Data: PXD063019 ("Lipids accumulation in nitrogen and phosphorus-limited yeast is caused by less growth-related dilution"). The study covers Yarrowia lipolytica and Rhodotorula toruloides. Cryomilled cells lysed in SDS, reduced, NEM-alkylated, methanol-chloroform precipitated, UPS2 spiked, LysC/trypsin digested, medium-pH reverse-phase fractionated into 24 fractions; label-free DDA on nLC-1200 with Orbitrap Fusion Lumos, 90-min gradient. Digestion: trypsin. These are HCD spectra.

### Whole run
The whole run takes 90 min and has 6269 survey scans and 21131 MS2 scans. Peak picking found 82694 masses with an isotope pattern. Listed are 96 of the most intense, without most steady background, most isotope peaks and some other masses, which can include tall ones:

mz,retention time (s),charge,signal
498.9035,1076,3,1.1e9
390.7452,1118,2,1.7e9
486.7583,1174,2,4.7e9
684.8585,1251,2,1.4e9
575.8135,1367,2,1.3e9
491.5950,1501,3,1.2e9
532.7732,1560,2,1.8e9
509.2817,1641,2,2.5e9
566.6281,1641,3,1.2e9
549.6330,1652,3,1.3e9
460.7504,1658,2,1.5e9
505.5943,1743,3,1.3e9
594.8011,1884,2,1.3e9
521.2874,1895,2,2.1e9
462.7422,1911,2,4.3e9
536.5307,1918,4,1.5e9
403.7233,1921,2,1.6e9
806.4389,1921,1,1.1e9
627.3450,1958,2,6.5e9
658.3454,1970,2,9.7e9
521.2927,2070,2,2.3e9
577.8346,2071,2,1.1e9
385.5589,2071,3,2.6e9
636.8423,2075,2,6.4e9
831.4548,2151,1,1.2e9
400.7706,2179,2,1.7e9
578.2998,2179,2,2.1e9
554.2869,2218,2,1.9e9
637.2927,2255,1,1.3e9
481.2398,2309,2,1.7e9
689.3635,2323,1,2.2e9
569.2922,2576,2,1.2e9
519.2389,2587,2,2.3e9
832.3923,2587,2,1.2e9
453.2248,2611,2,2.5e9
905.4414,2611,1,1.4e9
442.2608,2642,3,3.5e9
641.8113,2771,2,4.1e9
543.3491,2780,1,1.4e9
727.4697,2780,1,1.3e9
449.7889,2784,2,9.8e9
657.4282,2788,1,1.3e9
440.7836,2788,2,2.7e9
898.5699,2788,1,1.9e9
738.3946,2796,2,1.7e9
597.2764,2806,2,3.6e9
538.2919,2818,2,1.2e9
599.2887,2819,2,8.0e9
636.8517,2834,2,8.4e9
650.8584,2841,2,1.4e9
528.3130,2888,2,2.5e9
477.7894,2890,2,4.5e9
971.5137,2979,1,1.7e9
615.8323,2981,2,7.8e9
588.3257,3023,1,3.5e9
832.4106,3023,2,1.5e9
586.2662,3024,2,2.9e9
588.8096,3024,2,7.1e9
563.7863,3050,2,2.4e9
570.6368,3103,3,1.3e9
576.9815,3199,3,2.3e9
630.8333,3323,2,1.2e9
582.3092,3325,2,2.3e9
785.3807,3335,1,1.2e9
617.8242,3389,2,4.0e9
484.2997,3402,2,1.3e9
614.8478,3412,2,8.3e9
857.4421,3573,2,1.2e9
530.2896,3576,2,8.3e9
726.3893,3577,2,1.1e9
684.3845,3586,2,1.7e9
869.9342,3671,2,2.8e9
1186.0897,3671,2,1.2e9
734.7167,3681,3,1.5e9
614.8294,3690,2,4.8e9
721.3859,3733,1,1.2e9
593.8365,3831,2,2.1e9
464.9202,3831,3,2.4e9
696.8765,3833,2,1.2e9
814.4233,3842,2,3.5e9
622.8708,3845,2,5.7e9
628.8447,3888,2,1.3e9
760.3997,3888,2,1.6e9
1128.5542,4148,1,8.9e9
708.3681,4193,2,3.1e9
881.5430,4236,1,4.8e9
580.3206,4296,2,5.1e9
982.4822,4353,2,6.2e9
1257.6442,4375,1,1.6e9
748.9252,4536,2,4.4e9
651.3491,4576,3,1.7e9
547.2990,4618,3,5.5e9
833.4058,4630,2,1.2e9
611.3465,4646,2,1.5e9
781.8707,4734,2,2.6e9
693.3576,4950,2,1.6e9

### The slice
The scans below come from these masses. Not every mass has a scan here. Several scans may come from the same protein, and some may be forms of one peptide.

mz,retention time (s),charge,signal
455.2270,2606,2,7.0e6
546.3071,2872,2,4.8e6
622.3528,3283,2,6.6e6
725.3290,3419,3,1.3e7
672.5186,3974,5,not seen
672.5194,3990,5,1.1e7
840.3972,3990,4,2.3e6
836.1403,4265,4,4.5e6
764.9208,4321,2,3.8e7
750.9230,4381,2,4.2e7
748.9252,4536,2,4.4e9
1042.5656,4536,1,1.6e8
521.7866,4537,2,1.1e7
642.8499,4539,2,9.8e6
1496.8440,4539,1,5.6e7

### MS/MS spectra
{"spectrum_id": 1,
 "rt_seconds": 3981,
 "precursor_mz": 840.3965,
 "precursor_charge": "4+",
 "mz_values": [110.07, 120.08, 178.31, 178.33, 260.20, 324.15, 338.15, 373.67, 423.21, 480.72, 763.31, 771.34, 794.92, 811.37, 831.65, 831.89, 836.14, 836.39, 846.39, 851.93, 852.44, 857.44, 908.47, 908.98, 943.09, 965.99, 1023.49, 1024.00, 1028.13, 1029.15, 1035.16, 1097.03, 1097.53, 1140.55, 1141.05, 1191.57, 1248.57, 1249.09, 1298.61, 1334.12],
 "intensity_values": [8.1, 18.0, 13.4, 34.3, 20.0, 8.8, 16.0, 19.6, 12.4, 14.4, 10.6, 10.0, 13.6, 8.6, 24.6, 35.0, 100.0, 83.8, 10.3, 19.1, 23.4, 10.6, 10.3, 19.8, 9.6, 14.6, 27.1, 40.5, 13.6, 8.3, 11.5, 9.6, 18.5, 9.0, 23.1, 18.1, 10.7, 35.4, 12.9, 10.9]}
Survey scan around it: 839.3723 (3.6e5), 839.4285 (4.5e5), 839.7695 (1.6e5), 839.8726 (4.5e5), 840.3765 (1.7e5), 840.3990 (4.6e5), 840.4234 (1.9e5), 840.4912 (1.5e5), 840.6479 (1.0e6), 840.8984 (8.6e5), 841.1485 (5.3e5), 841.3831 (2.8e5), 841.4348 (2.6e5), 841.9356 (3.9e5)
Ion assignments: 110.07: imm. H, 120.08: imm. F, 260.20: y2, 338.15: b6-H2O^2, 373.67: b7-H2O^2, 423.21: b8-H2O^2, 480.72: b9-H2O^2, 763.31: b14-H2O^2, 836.14: precursor-NH3^4, 836.39: precursor-NH3^4 isotope, 846.39: b8-NH3, 851.93: y14^2, 852.44: y14^2 isotope, 857.44: y7, 908.47: y15^2, 908.98: y15^2 isotope, 965.99: y16^2, 1023.49: y17^2, 1024.00: y17^2 isotope, 1097.03: y18^2, 1097.53: y18^2 isotope, 1140.55: y19^2, 1141.05: y19^2 isotope, 1248.57: y21^2
First choice: QQQNGHAVDTSFDDLDLNRYPSPTHFDIK - probable, 90%
Source protein: histidinol-phosphate transaminase (FGENESH: predicted gene_3.420, A0A0K3CB42)

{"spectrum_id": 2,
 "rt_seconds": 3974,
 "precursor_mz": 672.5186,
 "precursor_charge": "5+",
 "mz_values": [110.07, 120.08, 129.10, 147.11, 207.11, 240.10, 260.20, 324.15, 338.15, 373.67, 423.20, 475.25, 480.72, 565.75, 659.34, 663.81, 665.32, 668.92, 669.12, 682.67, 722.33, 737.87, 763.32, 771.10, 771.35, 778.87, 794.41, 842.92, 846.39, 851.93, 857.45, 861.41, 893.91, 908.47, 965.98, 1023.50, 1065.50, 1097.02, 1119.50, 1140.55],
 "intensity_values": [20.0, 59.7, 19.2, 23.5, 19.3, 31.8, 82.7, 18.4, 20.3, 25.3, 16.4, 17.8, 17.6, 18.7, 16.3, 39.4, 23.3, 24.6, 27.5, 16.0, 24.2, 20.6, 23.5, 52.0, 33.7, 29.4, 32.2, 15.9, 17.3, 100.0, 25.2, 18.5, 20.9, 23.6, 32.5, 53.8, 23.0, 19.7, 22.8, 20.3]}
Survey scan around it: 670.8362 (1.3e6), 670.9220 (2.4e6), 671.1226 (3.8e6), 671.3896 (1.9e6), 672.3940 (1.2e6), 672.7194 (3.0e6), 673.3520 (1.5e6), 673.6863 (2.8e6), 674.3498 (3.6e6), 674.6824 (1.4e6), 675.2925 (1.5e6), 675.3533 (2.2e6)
The same neutral mass as scan 1, in a different charge state and at about the same time. Shared peaks include that scan's y2, y7, y14^2, y15^2, y16^2, y17^2, y18^2 and y19^2.
Ion assignments: 110.07: imm. H, 120.08: imm. F, 129.10: y1-H2O, 147.11: y1, 240.10: b2-NH3, 260.20: y2, 338.15: b6-H2O^2, 373.67: b7-H2O^2, 423.20: b8-H2O^2, 480.72: b9-H2O^2, 659.34: y5, 668.92: precursor-H2O^5, 669.12: precursor-NH3^5, 682.67: y17^3, 737.87: y12^2, 763.32: b14-H2O^2, 794.41: y13^2, 842.92: y14-H2O^2, 846.39: b8-NH3, 851.93: y14^2, 857.45: y7, 908.47: y15^2, 965.98: y16^2, 1023.50: y17^2, 1097.02: y18^2, 1140.55: y19^2
First choice: QQQNGHAVDTSFDDLDLNRYPSPTHFDIK - probable, 90%
Source protein: histidinol-phosphate transaminase (FGENESH: predicted gene_3.420, A0A0K3CB42)

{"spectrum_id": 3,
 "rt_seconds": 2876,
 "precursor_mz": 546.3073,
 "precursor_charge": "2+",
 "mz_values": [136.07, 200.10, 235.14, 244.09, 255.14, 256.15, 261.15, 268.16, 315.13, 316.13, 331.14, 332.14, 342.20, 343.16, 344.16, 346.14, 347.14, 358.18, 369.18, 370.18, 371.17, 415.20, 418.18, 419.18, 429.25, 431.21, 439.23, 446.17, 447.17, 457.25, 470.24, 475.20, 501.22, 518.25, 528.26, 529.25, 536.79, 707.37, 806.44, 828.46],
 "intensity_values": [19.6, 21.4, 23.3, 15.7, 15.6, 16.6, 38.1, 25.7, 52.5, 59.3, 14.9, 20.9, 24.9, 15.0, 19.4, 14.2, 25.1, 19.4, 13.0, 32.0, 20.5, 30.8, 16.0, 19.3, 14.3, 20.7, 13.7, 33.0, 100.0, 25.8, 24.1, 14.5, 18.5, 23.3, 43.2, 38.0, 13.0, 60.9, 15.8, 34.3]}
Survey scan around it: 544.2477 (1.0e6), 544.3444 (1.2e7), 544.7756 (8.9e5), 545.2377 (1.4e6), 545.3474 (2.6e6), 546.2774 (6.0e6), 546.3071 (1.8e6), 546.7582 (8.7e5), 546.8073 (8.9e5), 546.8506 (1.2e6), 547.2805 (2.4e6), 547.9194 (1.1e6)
Ion assignments: 268.16: b3-H2O, 707.37: y6, 806.44: y7
First choice: VSVVPTTNFK - uncertain, 60%
Source protein: BY PROTMAP: gi|472586916|gb|EMS24415.1| large subunit ribosomal protein L31e [Rhodosporidium toruloides NP11] gi|647394905|emb|CDR36140.1| RHTO0S01e15148g1_1 [Rhodosporidium toruloides] (FGENESH: predicted gene_1.698, A0A0K3C8A6), if the peptide is right

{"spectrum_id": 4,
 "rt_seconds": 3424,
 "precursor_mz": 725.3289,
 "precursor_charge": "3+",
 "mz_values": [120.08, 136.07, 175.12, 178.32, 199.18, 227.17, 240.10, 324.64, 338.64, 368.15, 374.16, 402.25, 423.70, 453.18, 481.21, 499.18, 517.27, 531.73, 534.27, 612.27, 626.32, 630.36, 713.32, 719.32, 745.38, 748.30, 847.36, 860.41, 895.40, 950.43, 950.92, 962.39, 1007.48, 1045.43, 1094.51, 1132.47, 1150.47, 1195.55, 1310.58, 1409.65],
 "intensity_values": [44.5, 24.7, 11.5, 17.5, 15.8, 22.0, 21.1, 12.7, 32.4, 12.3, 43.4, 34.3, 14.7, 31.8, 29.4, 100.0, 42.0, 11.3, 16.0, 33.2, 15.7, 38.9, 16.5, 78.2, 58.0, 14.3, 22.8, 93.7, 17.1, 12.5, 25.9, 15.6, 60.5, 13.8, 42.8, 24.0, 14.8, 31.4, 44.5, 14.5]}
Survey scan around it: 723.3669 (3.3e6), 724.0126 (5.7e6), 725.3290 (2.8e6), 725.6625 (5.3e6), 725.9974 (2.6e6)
Ion assignments: 120.08: imm. F, 175.12: y1, 240.10: b2-NH3, 338.64: b6-H2O^2, 368.15: b3-NH3, 374.16: b7-H2O^2, 402.25: y3, 423.70: b8-H2O^2, 481.21: b9-H2O^2, 517.27: y4, 531.73: b10-H2O^2, 630.36: y5, 719.32: precursor-H2O^3, 745.38: y6, 748.30: b7-NH3, 847.36: b8-NH3, 860.41: y7, 895.40: y16^2, 950.43: y17-H2O^2, 950.92: y17-NH3^2, 962.39: b9-NH3, 1007.48: y8, 1094.51: y9, 1150.47: b11-NH3, 1195.55: y10, 1310.58: y11, 1409.65: y12
First choice: QQQN(+0.98)GHAVDTSFDDLDLNR - probable, 90%
Source protein: histidinol-phosphate transaminase (FGENESH: predicted gene_3.420, A0A0K3CB42)

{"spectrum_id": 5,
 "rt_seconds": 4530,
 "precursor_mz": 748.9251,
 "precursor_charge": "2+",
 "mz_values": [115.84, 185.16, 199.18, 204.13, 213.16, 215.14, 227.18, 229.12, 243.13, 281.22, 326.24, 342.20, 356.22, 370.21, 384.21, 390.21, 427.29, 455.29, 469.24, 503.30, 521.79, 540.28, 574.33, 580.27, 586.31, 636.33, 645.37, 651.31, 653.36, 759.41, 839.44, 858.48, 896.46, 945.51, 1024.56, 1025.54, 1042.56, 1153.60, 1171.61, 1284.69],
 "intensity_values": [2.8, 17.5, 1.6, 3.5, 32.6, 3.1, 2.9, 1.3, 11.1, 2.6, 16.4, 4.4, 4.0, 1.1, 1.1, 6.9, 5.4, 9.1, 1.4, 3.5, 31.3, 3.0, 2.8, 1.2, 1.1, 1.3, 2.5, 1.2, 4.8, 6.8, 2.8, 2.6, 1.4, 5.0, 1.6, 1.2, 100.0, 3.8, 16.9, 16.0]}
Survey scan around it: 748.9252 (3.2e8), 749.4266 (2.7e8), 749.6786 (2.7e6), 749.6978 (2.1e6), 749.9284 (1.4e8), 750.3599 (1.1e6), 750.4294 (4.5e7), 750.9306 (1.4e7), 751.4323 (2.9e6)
Ion assignments: 185.16: a2, 199.18: int LL-CO, 204.13: y2, 213.16: b2, 215.14: int LE-CO, 227.18: int LL, 243.13: int LE, 326.24: b3, 356.22: int LLE, 370.21: int NAAI, 390.21: y3, 427.29: a4, 455.29: b4, 469.24: int PSVNA, 503.30: y4, 521.79: y10^2, 540.28: int PSVNAA, 574.33: y5, 586.31: y11^2, 645.37: y6, 759.41: y7, 858.48: y8, 945.51: y9, 1024.56: y10-H2O, 1025.54: y10-NH3, 1042.56: y10, 1153.60: y11-H2O, 1171.61: y11, 1284.69: y12
First choice: VLLEPSVNAAIWGK - secure, 99%
Source protein: BY PROTMAP: gi|472586916|gb|EMS24415.1| large subunit ribosomal protein L31e [Rhodosporidium toruloides NP11] gi|647394905|emb|CDR36140.1| RHTO0S01e15148g1_1 [Rhodosporidium toruloides] (FGENESH: predicted gene_1.698, A0A0K3C8A6)

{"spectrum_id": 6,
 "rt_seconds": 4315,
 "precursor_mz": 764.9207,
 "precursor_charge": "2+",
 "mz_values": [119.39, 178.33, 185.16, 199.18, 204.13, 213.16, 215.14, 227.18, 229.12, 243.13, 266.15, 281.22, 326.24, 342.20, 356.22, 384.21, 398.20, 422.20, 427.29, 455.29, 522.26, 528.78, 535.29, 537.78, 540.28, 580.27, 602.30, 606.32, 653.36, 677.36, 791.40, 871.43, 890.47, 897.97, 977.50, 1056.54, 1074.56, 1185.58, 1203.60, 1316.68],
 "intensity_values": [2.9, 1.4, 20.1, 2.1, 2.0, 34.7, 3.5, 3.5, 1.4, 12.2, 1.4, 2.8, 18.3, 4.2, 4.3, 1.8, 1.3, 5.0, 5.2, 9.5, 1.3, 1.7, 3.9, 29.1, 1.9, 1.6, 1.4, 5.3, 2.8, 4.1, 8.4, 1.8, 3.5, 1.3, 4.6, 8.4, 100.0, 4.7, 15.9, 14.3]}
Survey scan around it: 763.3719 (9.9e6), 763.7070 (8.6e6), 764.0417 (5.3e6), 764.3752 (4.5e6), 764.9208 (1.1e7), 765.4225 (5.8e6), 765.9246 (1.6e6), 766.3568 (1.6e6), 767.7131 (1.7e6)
Compared with scan 5, this peptide measures about 31.99 Da heavier. Shared peaks include scan 5's b2, b3, b4 and y2. Shifted by that mass: that scan's y3 to 422.20, y4 to 535.29, y5 to 606.32, y6 to 677.36, y7 to 791.40.
Ion assignments: 185.16: a2, 199.18: int LL-CO, 204.13: y2, 213.16: b2, 215.14: int LE-CO, 227.18: int LL, 243.13: int LE, 326.24: b3, 356.22: int LLE, 398.20: int PSVN, 422.20: y3, 427.29: a4, 455.29: b4, 528.78: y10-H2O^2, 535.29: y4, 537.78: y10^2, 540.28: int PSVNAA, 602.30: y11^2, 606.32: y5, 677.36: y6, 791.40: y7, 890.47: y8, 977.50: y9, 1056.54: y10-H2O, 1074.56: y10, 1185.58: y11-H2O, 1203.60: y11, 1316.68: y12
First choice: VLLEPSVNAAIW(+31.99)GK - probable, 90%
Source protein: BY PROTMAP: gi|472586916|gb|EMS24415.1| large subunit ribosomal protein L31e [Rhodosporidium toruloides NP11] gi|647394905|emb|CDR36140.1| RHTO0S01e15148g1_1 [Rhodosporidium toruloides] (FGENESH: predicted gene_1.698, A0A0K3C8A6)

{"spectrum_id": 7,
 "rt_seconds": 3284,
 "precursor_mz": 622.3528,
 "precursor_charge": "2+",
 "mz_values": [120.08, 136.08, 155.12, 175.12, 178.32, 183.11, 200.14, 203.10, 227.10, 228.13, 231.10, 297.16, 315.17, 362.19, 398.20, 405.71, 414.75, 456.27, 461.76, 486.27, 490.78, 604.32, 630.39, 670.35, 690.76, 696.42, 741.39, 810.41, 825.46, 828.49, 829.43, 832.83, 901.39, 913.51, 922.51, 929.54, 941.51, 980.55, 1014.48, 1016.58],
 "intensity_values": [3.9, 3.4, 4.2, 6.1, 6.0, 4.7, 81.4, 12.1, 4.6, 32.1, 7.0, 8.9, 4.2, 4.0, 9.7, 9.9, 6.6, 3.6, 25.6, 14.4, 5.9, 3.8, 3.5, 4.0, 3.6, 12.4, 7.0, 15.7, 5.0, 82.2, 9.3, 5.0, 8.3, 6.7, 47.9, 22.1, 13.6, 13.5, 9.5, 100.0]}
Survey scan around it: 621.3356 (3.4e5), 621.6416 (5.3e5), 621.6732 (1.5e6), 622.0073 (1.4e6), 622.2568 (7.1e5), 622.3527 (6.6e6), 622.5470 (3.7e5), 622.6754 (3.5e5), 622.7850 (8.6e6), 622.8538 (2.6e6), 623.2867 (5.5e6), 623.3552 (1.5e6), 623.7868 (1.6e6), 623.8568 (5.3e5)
Ion assignments: 175.12: y1, 200.14: a2, 228.13: b2, 297.16: b3-H2O, 315.17: b3, 398.20: b4-H2O, 414.75: y8^2, 456.27: y9-H2O^2, 630.39: y6, 828.49: y8, 929.54: y9, 1016.58: y10
First choice: NISTPTASLALR - probable, 90%
Source protein: histidinol-phosphate transaminase (FGENESH: predicted gene_3.420, A0A0K3CB42)

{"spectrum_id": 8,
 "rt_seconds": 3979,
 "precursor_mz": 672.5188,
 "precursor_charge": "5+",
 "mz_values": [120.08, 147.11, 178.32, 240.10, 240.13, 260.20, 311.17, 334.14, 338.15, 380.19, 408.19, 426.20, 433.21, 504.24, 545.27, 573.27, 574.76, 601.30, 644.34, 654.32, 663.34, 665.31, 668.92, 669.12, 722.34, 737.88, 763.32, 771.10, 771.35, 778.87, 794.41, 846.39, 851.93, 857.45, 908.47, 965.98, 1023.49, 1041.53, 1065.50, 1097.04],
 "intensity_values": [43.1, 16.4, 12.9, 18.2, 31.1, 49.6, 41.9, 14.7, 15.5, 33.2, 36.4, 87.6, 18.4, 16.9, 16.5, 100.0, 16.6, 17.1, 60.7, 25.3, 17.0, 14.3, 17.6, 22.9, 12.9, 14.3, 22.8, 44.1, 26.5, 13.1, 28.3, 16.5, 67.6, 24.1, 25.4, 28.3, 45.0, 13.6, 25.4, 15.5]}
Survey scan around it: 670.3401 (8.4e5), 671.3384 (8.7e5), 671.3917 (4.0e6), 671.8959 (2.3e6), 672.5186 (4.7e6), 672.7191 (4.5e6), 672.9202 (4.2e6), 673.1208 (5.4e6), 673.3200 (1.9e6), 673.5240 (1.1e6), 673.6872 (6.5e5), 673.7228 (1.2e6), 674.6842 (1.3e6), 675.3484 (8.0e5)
Same neutral mass as scan 1, at another charge and at about the same time. The peaks in common include scan 1's y2, y7, y14^2, y15^2, y16^2, y17^2 and y18^2.
Ion assignments: 120.08: imm. F, 147.11: y1, 240.10: b2-NH3, 260.20: y2, 338.15: b6-H2O^2, 574.76: b11-H2O^2, 668.92: precursor-H2O^5, 669.12: precursor-NH3^5, 737.88: y12^2, 763.32: b14-H2O^2, 794.41: y13^2, 846.39: b8-NH3, 851.93: y14^2, 857.45: y7, 908.47: y15^2, 965.98: y16^2, 1023.49: y17^2, 1041.53: y9, 1097.04: y18^2
First choice: QQQNGHAVDTSFDDLDLNRYPSPTHFDIK - probable, 90%
Source protein: histidinol-phosphate transaminase (FGENESH: predicted gene_3.420, A0A0K3CB42)

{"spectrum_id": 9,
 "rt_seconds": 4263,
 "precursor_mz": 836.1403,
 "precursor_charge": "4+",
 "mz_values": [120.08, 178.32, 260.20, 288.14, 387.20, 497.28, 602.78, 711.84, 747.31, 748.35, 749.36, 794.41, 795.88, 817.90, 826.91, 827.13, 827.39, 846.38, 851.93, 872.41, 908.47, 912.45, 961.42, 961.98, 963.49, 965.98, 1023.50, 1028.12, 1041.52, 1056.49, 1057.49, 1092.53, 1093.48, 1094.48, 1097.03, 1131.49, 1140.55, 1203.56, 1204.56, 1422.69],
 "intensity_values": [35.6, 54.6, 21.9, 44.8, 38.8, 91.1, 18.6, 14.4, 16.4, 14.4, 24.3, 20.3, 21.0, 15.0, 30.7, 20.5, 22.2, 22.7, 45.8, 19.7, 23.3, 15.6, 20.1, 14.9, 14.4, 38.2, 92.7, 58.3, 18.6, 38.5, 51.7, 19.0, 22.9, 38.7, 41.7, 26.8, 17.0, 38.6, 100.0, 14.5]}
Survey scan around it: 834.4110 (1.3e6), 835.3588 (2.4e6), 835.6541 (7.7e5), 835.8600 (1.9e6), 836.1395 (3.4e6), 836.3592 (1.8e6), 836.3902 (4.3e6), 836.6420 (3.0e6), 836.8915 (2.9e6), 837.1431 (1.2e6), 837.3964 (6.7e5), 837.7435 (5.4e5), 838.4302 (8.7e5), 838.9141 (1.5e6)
Relative to scan 2, this peptide measures about 17.02 Da lighter. Shared peaks include scan 2's y2, y13^2, y14^2, y15^2, y16^2, y17^2, y18^2 and y19^2.
Ion assignments: 120.08: imm. F, 260.20: y2, 747.31: b7, 794.41: y13^2, 846.38: b8, 851.93: y14^2, 908.47: y15^2, 961.42: b9, 965.98: y16^2, 1023.50: y17^2, 1028.12: b27^3, 1041.52: y9, 1097.03: y18^2, 1131.49: b11-H2O, 1140.55: y19^2
First choice: (-17.03)-QQQNGHAVDTSFDDLDLNRYPSPTHFDIK - probable, 90%
Source protein: histidinol-phosphate transaminase (FGENESH: predicted gene_3.420, A0A0K3CB42)

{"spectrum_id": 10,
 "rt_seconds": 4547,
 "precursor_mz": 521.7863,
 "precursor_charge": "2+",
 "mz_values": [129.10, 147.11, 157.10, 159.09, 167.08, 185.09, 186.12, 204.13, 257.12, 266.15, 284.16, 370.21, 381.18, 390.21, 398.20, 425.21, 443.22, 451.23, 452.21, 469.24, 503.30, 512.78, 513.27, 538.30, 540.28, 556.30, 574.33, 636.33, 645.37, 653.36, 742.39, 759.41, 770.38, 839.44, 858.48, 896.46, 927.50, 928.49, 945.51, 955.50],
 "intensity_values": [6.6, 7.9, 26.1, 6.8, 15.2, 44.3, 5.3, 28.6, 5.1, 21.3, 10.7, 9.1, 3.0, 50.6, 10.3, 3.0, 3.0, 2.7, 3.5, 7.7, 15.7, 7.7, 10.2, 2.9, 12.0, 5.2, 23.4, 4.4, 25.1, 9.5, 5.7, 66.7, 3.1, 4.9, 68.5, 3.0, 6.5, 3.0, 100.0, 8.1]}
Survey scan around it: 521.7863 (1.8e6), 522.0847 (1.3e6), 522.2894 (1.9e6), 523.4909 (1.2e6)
Compared with scan 5, this peptide measures about 454.28 Da lighter. The two peak together, so the shorter may have broken off the longer in the ion source. The peaks in common include that scan's y2, y3, y4, y5, y6, y7, y8 and y9.
Ion assignments: 129.10: y1-H2O, 147.11: y1, 157.10: a2, 159.09: imm. W, 167.08: b2-H2O, 185.09: b2, 186.12: y2-H2O, 204.13: y2, 257.12: int NAA, 266.15: b3-H2O, 284.16: b3, 370.21: a4, 381.18: b4-NH3, 390.21: y3, 398.20: b4, 451.23: b5-H2O, 452.21: b5-NH3, 469.24: b5, 503.30: y4, 512.78: precursor-H2O^2, 513.27: precursor-NH3^2, 540.28: b6, 574.33: y5, 636.33: b7-NH3, 645.37: y6, 653.36: b7, 742.39: y7-NH3, 759.41: y7, 839.44: b8, 858.48: y8, 896.46: b9, 927.50: y9-H2O, 928.49: y9-NH3, 945.51: y9
First choice: PSVNAAIWGK - secure, 99%
Source protein: BY PROTMAP: gi|472586916|gb|EMS24415.1| large subunit ribosomal protein L31e [Rhodosporidium toruloides NP11] gi|647394905|emb|CDR36140.1| RHTO0S01e15148g1_1 [Rhodosporidium toruloides] (FGENESH: predicted gene_1.698, A0A0K3C8A6)

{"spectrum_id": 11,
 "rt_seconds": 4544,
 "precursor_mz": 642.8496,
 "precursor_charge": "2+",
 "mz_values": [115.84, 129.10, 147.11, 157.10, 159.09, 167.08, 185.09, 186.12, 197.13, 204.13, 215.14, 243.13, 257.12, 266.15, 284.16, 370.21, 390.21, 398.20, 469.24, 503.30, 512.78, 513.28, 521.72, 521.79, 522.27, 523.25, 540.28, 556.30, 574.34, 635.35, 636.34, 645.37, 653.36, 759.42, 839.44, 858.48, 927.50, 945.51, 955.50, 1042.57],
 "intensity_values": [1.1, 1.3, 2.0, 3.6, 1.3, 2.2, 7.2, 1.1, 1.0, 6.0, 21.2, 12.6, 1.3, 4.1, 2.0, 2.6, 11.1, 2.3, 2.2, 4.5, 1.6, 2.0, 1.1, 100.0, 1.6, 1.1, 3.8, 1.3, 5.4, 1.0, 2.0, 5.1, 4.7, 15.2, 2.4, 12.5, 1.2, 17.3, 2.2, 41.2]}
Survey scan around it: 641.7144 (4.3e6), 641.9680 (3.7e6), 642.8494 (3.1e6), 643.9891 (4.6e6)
Compared with scan 5, the neutral mass is about 212.15 Da lighter. Shared peaks include that scan's y4, y5, y6, y7, y8, y9, y10 and y10^2. Moved by the same mass: scan 5's b4 to 243.13 (b2 here).
Ion assignments: 129.10: y1-H2O, 147.11: y1, 157.10: int PS-CO, 159.09: imm. W, 167.08: int PS-H2O, 185.09: int PS, 186.12: y2-H2O, 204.13: y2, 215.14: a2, 243.13: b2, 257.12: int NAA, 266.15: int PSV-H2O, 284.16: int PSV, 370.21: int NAAI, 390.21: y3, 398.20: int PSVN, 469.24: int PSVNA, 503.30: y4, 512.78: y10-H2O^2, 513.28: y10-NH3^2, 521.79: y10^2, 540.28: int PSVNAA, 574.34: y5, 645.37: y6, 759.42: y7, 858.48: y8, 927.50: y9-H2O, 945.51: y9, 1042.57: y10
First choice: LEPSVNAAIWGK - secure, 99%
Source protein: BY PROTMAP: gi|472586916|gb|EMS24415.1| large subunit ribosomal protein L31e [Rhodosporidium toruloides NP11] gi|647394905|emb|CDR36140.1| RHTO0S01e15148g1_1 [Rhodosporidium toruloides] (FGENESH: predicted gene_1.698, A0A0K3C8A6)

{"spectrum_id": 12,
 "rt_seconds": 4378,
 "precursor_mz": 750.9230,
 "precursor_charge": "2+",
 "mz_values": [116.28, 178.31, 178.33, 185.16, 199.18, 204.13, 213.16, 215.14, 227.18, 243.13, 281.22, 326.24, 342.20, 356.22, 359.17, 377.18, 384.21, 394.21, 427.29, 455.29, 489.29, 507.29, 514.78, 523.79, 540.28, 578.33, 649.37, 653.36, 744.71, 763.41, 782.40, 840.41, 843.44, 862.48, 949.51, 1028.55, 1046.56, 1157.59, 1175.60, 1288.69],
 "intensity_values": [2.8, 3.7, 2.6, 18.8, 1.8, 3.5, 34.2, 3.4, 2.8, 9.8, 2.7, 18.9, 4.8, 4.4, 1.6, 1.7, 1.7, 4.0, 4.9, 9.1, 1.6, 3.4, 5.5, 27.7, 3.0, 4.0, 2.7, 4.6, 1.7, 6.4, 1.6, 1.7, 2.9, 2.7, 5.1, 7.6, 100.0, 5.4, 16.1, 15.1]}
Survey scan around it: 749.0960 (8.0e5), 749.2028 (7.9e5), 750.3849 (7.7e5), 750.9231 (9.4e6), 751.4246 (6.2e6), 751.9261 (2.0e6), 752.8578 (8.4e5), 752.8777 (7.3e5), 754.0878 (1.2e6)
Against scan 5, this peptide measures about 4.00 Da heavier. Recurring here: scan 5's b2, b3, b4 and y2. Shifted by that mass: that scan's y3 to 394.21, y4 to 507.29, y5 to 578.33, y6 to 649.37, y7 to 763.41.
Ion assignments: 185.16: a2, 199.18: int LL-CO, 204.13: y2, 213.16: b2, 215.14: int LE-CO, 227.18: int LL, 243.13: int LE, 326.24: b3, 356.22: int LLE, 377.18: y3-NH3, 394.21: y3, 427.29: a4, 455.29: b4, 507.29: y4, 514.78: y10-H2O^2, 523.79: y10^2, 540.28: int PSVNAA, 578.33: y5, 649.37: y6, 763.41: y7, 862.48: y8, 949.51: y9, 1028.55: y10-H2O, 1046.56: y10, 1157.59: y11-H2O, 1175.60: y11, 1288.69: y12
First choice: VLLEPSVNAAIW(+3.99)GK - probable, 90%
Source protein: BY PROTMAP: gi|472586916|gb|EMS24415.1| large subunit ribosomal protein L31e [Rhodosporidium toruloides NP11] gi|647394905|emb|CDR36140.1| RHTO0S01e15148g1_1 [Rhodosporidium toruloides] (FGENESH: predicted gene_1.698, A0A0K3C8A6)

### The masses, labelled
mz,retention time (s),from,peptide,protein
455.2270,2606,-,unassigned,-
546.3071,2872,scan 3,VSVVPTTNFK (uncertain),"BY PROTMAP: gi|472586916|gb|EMS24415.1| large subunit ribosomal protein L31e [Rhodosporidium toruloides NP11] gi|647394905|emb|CDR36140.1| RHTO0S01e15148g1_1 [Rhodosporidium toruloides] (A0A0K3C8A6), if the peptide is right"
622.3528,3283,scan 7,NISTPTASLALR,histidinol-phosphate transaminase (A0A0K3CB42)
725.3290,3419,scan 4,QQQN(+0.98)GHAVDTSFDDLDLNR,histidinol-phosphate transaminase (A0A0K3CB42)
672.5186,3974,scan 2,QQQNGHAVDTSFDDLDLNRYPSPTHFDIK,histidinol-phosphate transaminase (A0A0K3CB42)
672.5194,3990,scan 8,QQQNGHAVDTSFDDLDLNRYPSPTHFDIK,histidinol-phosphate transaminase (A0A0K3CB42)
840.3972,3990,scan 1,QQQNGHAVDTSFDDLDLNRYPSPTHFDIK,histidinol-phosphate transaminase (A0A0K3CB42)
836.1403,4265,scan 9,(-17.03)-QQQNGHAVDTSFDDLDLNRYPSPTHFDIK,histidinol-phosphate transaminase (A0A0K3CB42)
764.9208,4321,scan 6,VLLEPSVNAAIW(+31.99)GK,BY PROTMAP: gi|472586916|gb|EMS24415.1| large subunit ribosomal protein L31e [Rhodosporidium toruloides NP11] gi|647394905|emb|CDR36140.1| RHTO0S01e15148g1_1 [Rhodosporidium toruloides] (A0A0K3C8A6)
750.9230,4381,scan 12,VLLEPSVNAAIW(+3.99)GK,BY PROTMAP: gi|472586916|gb|EMS24415.1| large subunit ribosomal protein L31e [Rhodosporidium toruloides NP11] gi|647394905|emb|CDR36140.1| RHTO0S01e15148g1_1 [Rhodosporidium toruloides] (A0A0K3C8A6)
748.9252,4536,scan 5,VLLEPSVNAAIWGK,BY PROTMAP: gi|472586916|gb|EMS24415.1| large subunit ribosomal protein L31e [Rhodosporidium toruloides NP11] gi|647394905|emb|CDR36140.1| RHTO0S01e15148g1_1 [Rhodosporidium toruloides] (A0A0K3C8A6)
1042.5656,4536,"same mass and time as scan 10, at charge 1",PSVNAAIWGK,BY PROTMAP: gi|472586916|gb|EMS24415.1| large subunit ribosomal protein L31e [Rhodosporidium toruloides NP11] gi|647394905|emb|CDR36140.1| RHTO0S01e15148g1_1 [Rhodosporidium toruloides] (A0A0K3C8A6)
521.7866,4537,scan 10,PSVNAAIWGK,BY PROTMAP: gi|472586916|gb|EMS24415.1| large subunit ribosomal protein L31e [Rhodosporidium toruloides NP11] gi|647394905|emb|CDR36140.1| RHTO0S01e15148g1_1 [Rhodosporidium toruloides] (A0A0K3C8A6)
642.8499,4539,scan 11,LEPSVNAAIWGK,BY PROTMAP: gi|472586916|gb|EMS24415.1| large subunit ribosomal protein L31e [Rhodosporidium toruloides NP11] gi|647394905|emb|CDR36140.1| RHTO0S01e15148g1_1 [Rhodosporidium toruloides] (A0A0K3C8A6)
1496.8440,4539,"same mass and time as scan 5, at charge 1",VLLEPSVNAAIWGK,BY PROTMAP: gi|472586916|gb|EMS24415.1| large subunit ribosomal protein L31e [Rhodosporidium toruloides NP11] gi|647394905|emb|CDR36140.1| RHTO0S01e15148g1_1 [Rhodosporidium toruloides] (A0A0K3C8A6)

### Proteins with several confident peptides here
- Scans 1, 2, 4, 7, 8 and 9: 3 peptides of histidinol-phosphate transaminase (FGENESH: predicted gene_3.420, A0A0K3CB42). These scans cover residues 58-86 and 280-291 of its 403 residues.
- Scans 5, 6, 10, 11 and 12: 3 peptides of BY PROTMAP: gi|472586916|gb|EMS24415.1| large subunit ribosomal protein L31e [Rhodosporidium toruloides NP11] gi|647394905|emb|CDR36140.1| RHTO0S01e15148g1_1 [Rhodosporidium toruloides] (FGENESH: predicted gene_1.698, A0A0K3C8A6). These scans cover residues 61-74 of its 127 residues. Scan 3 may belong here too.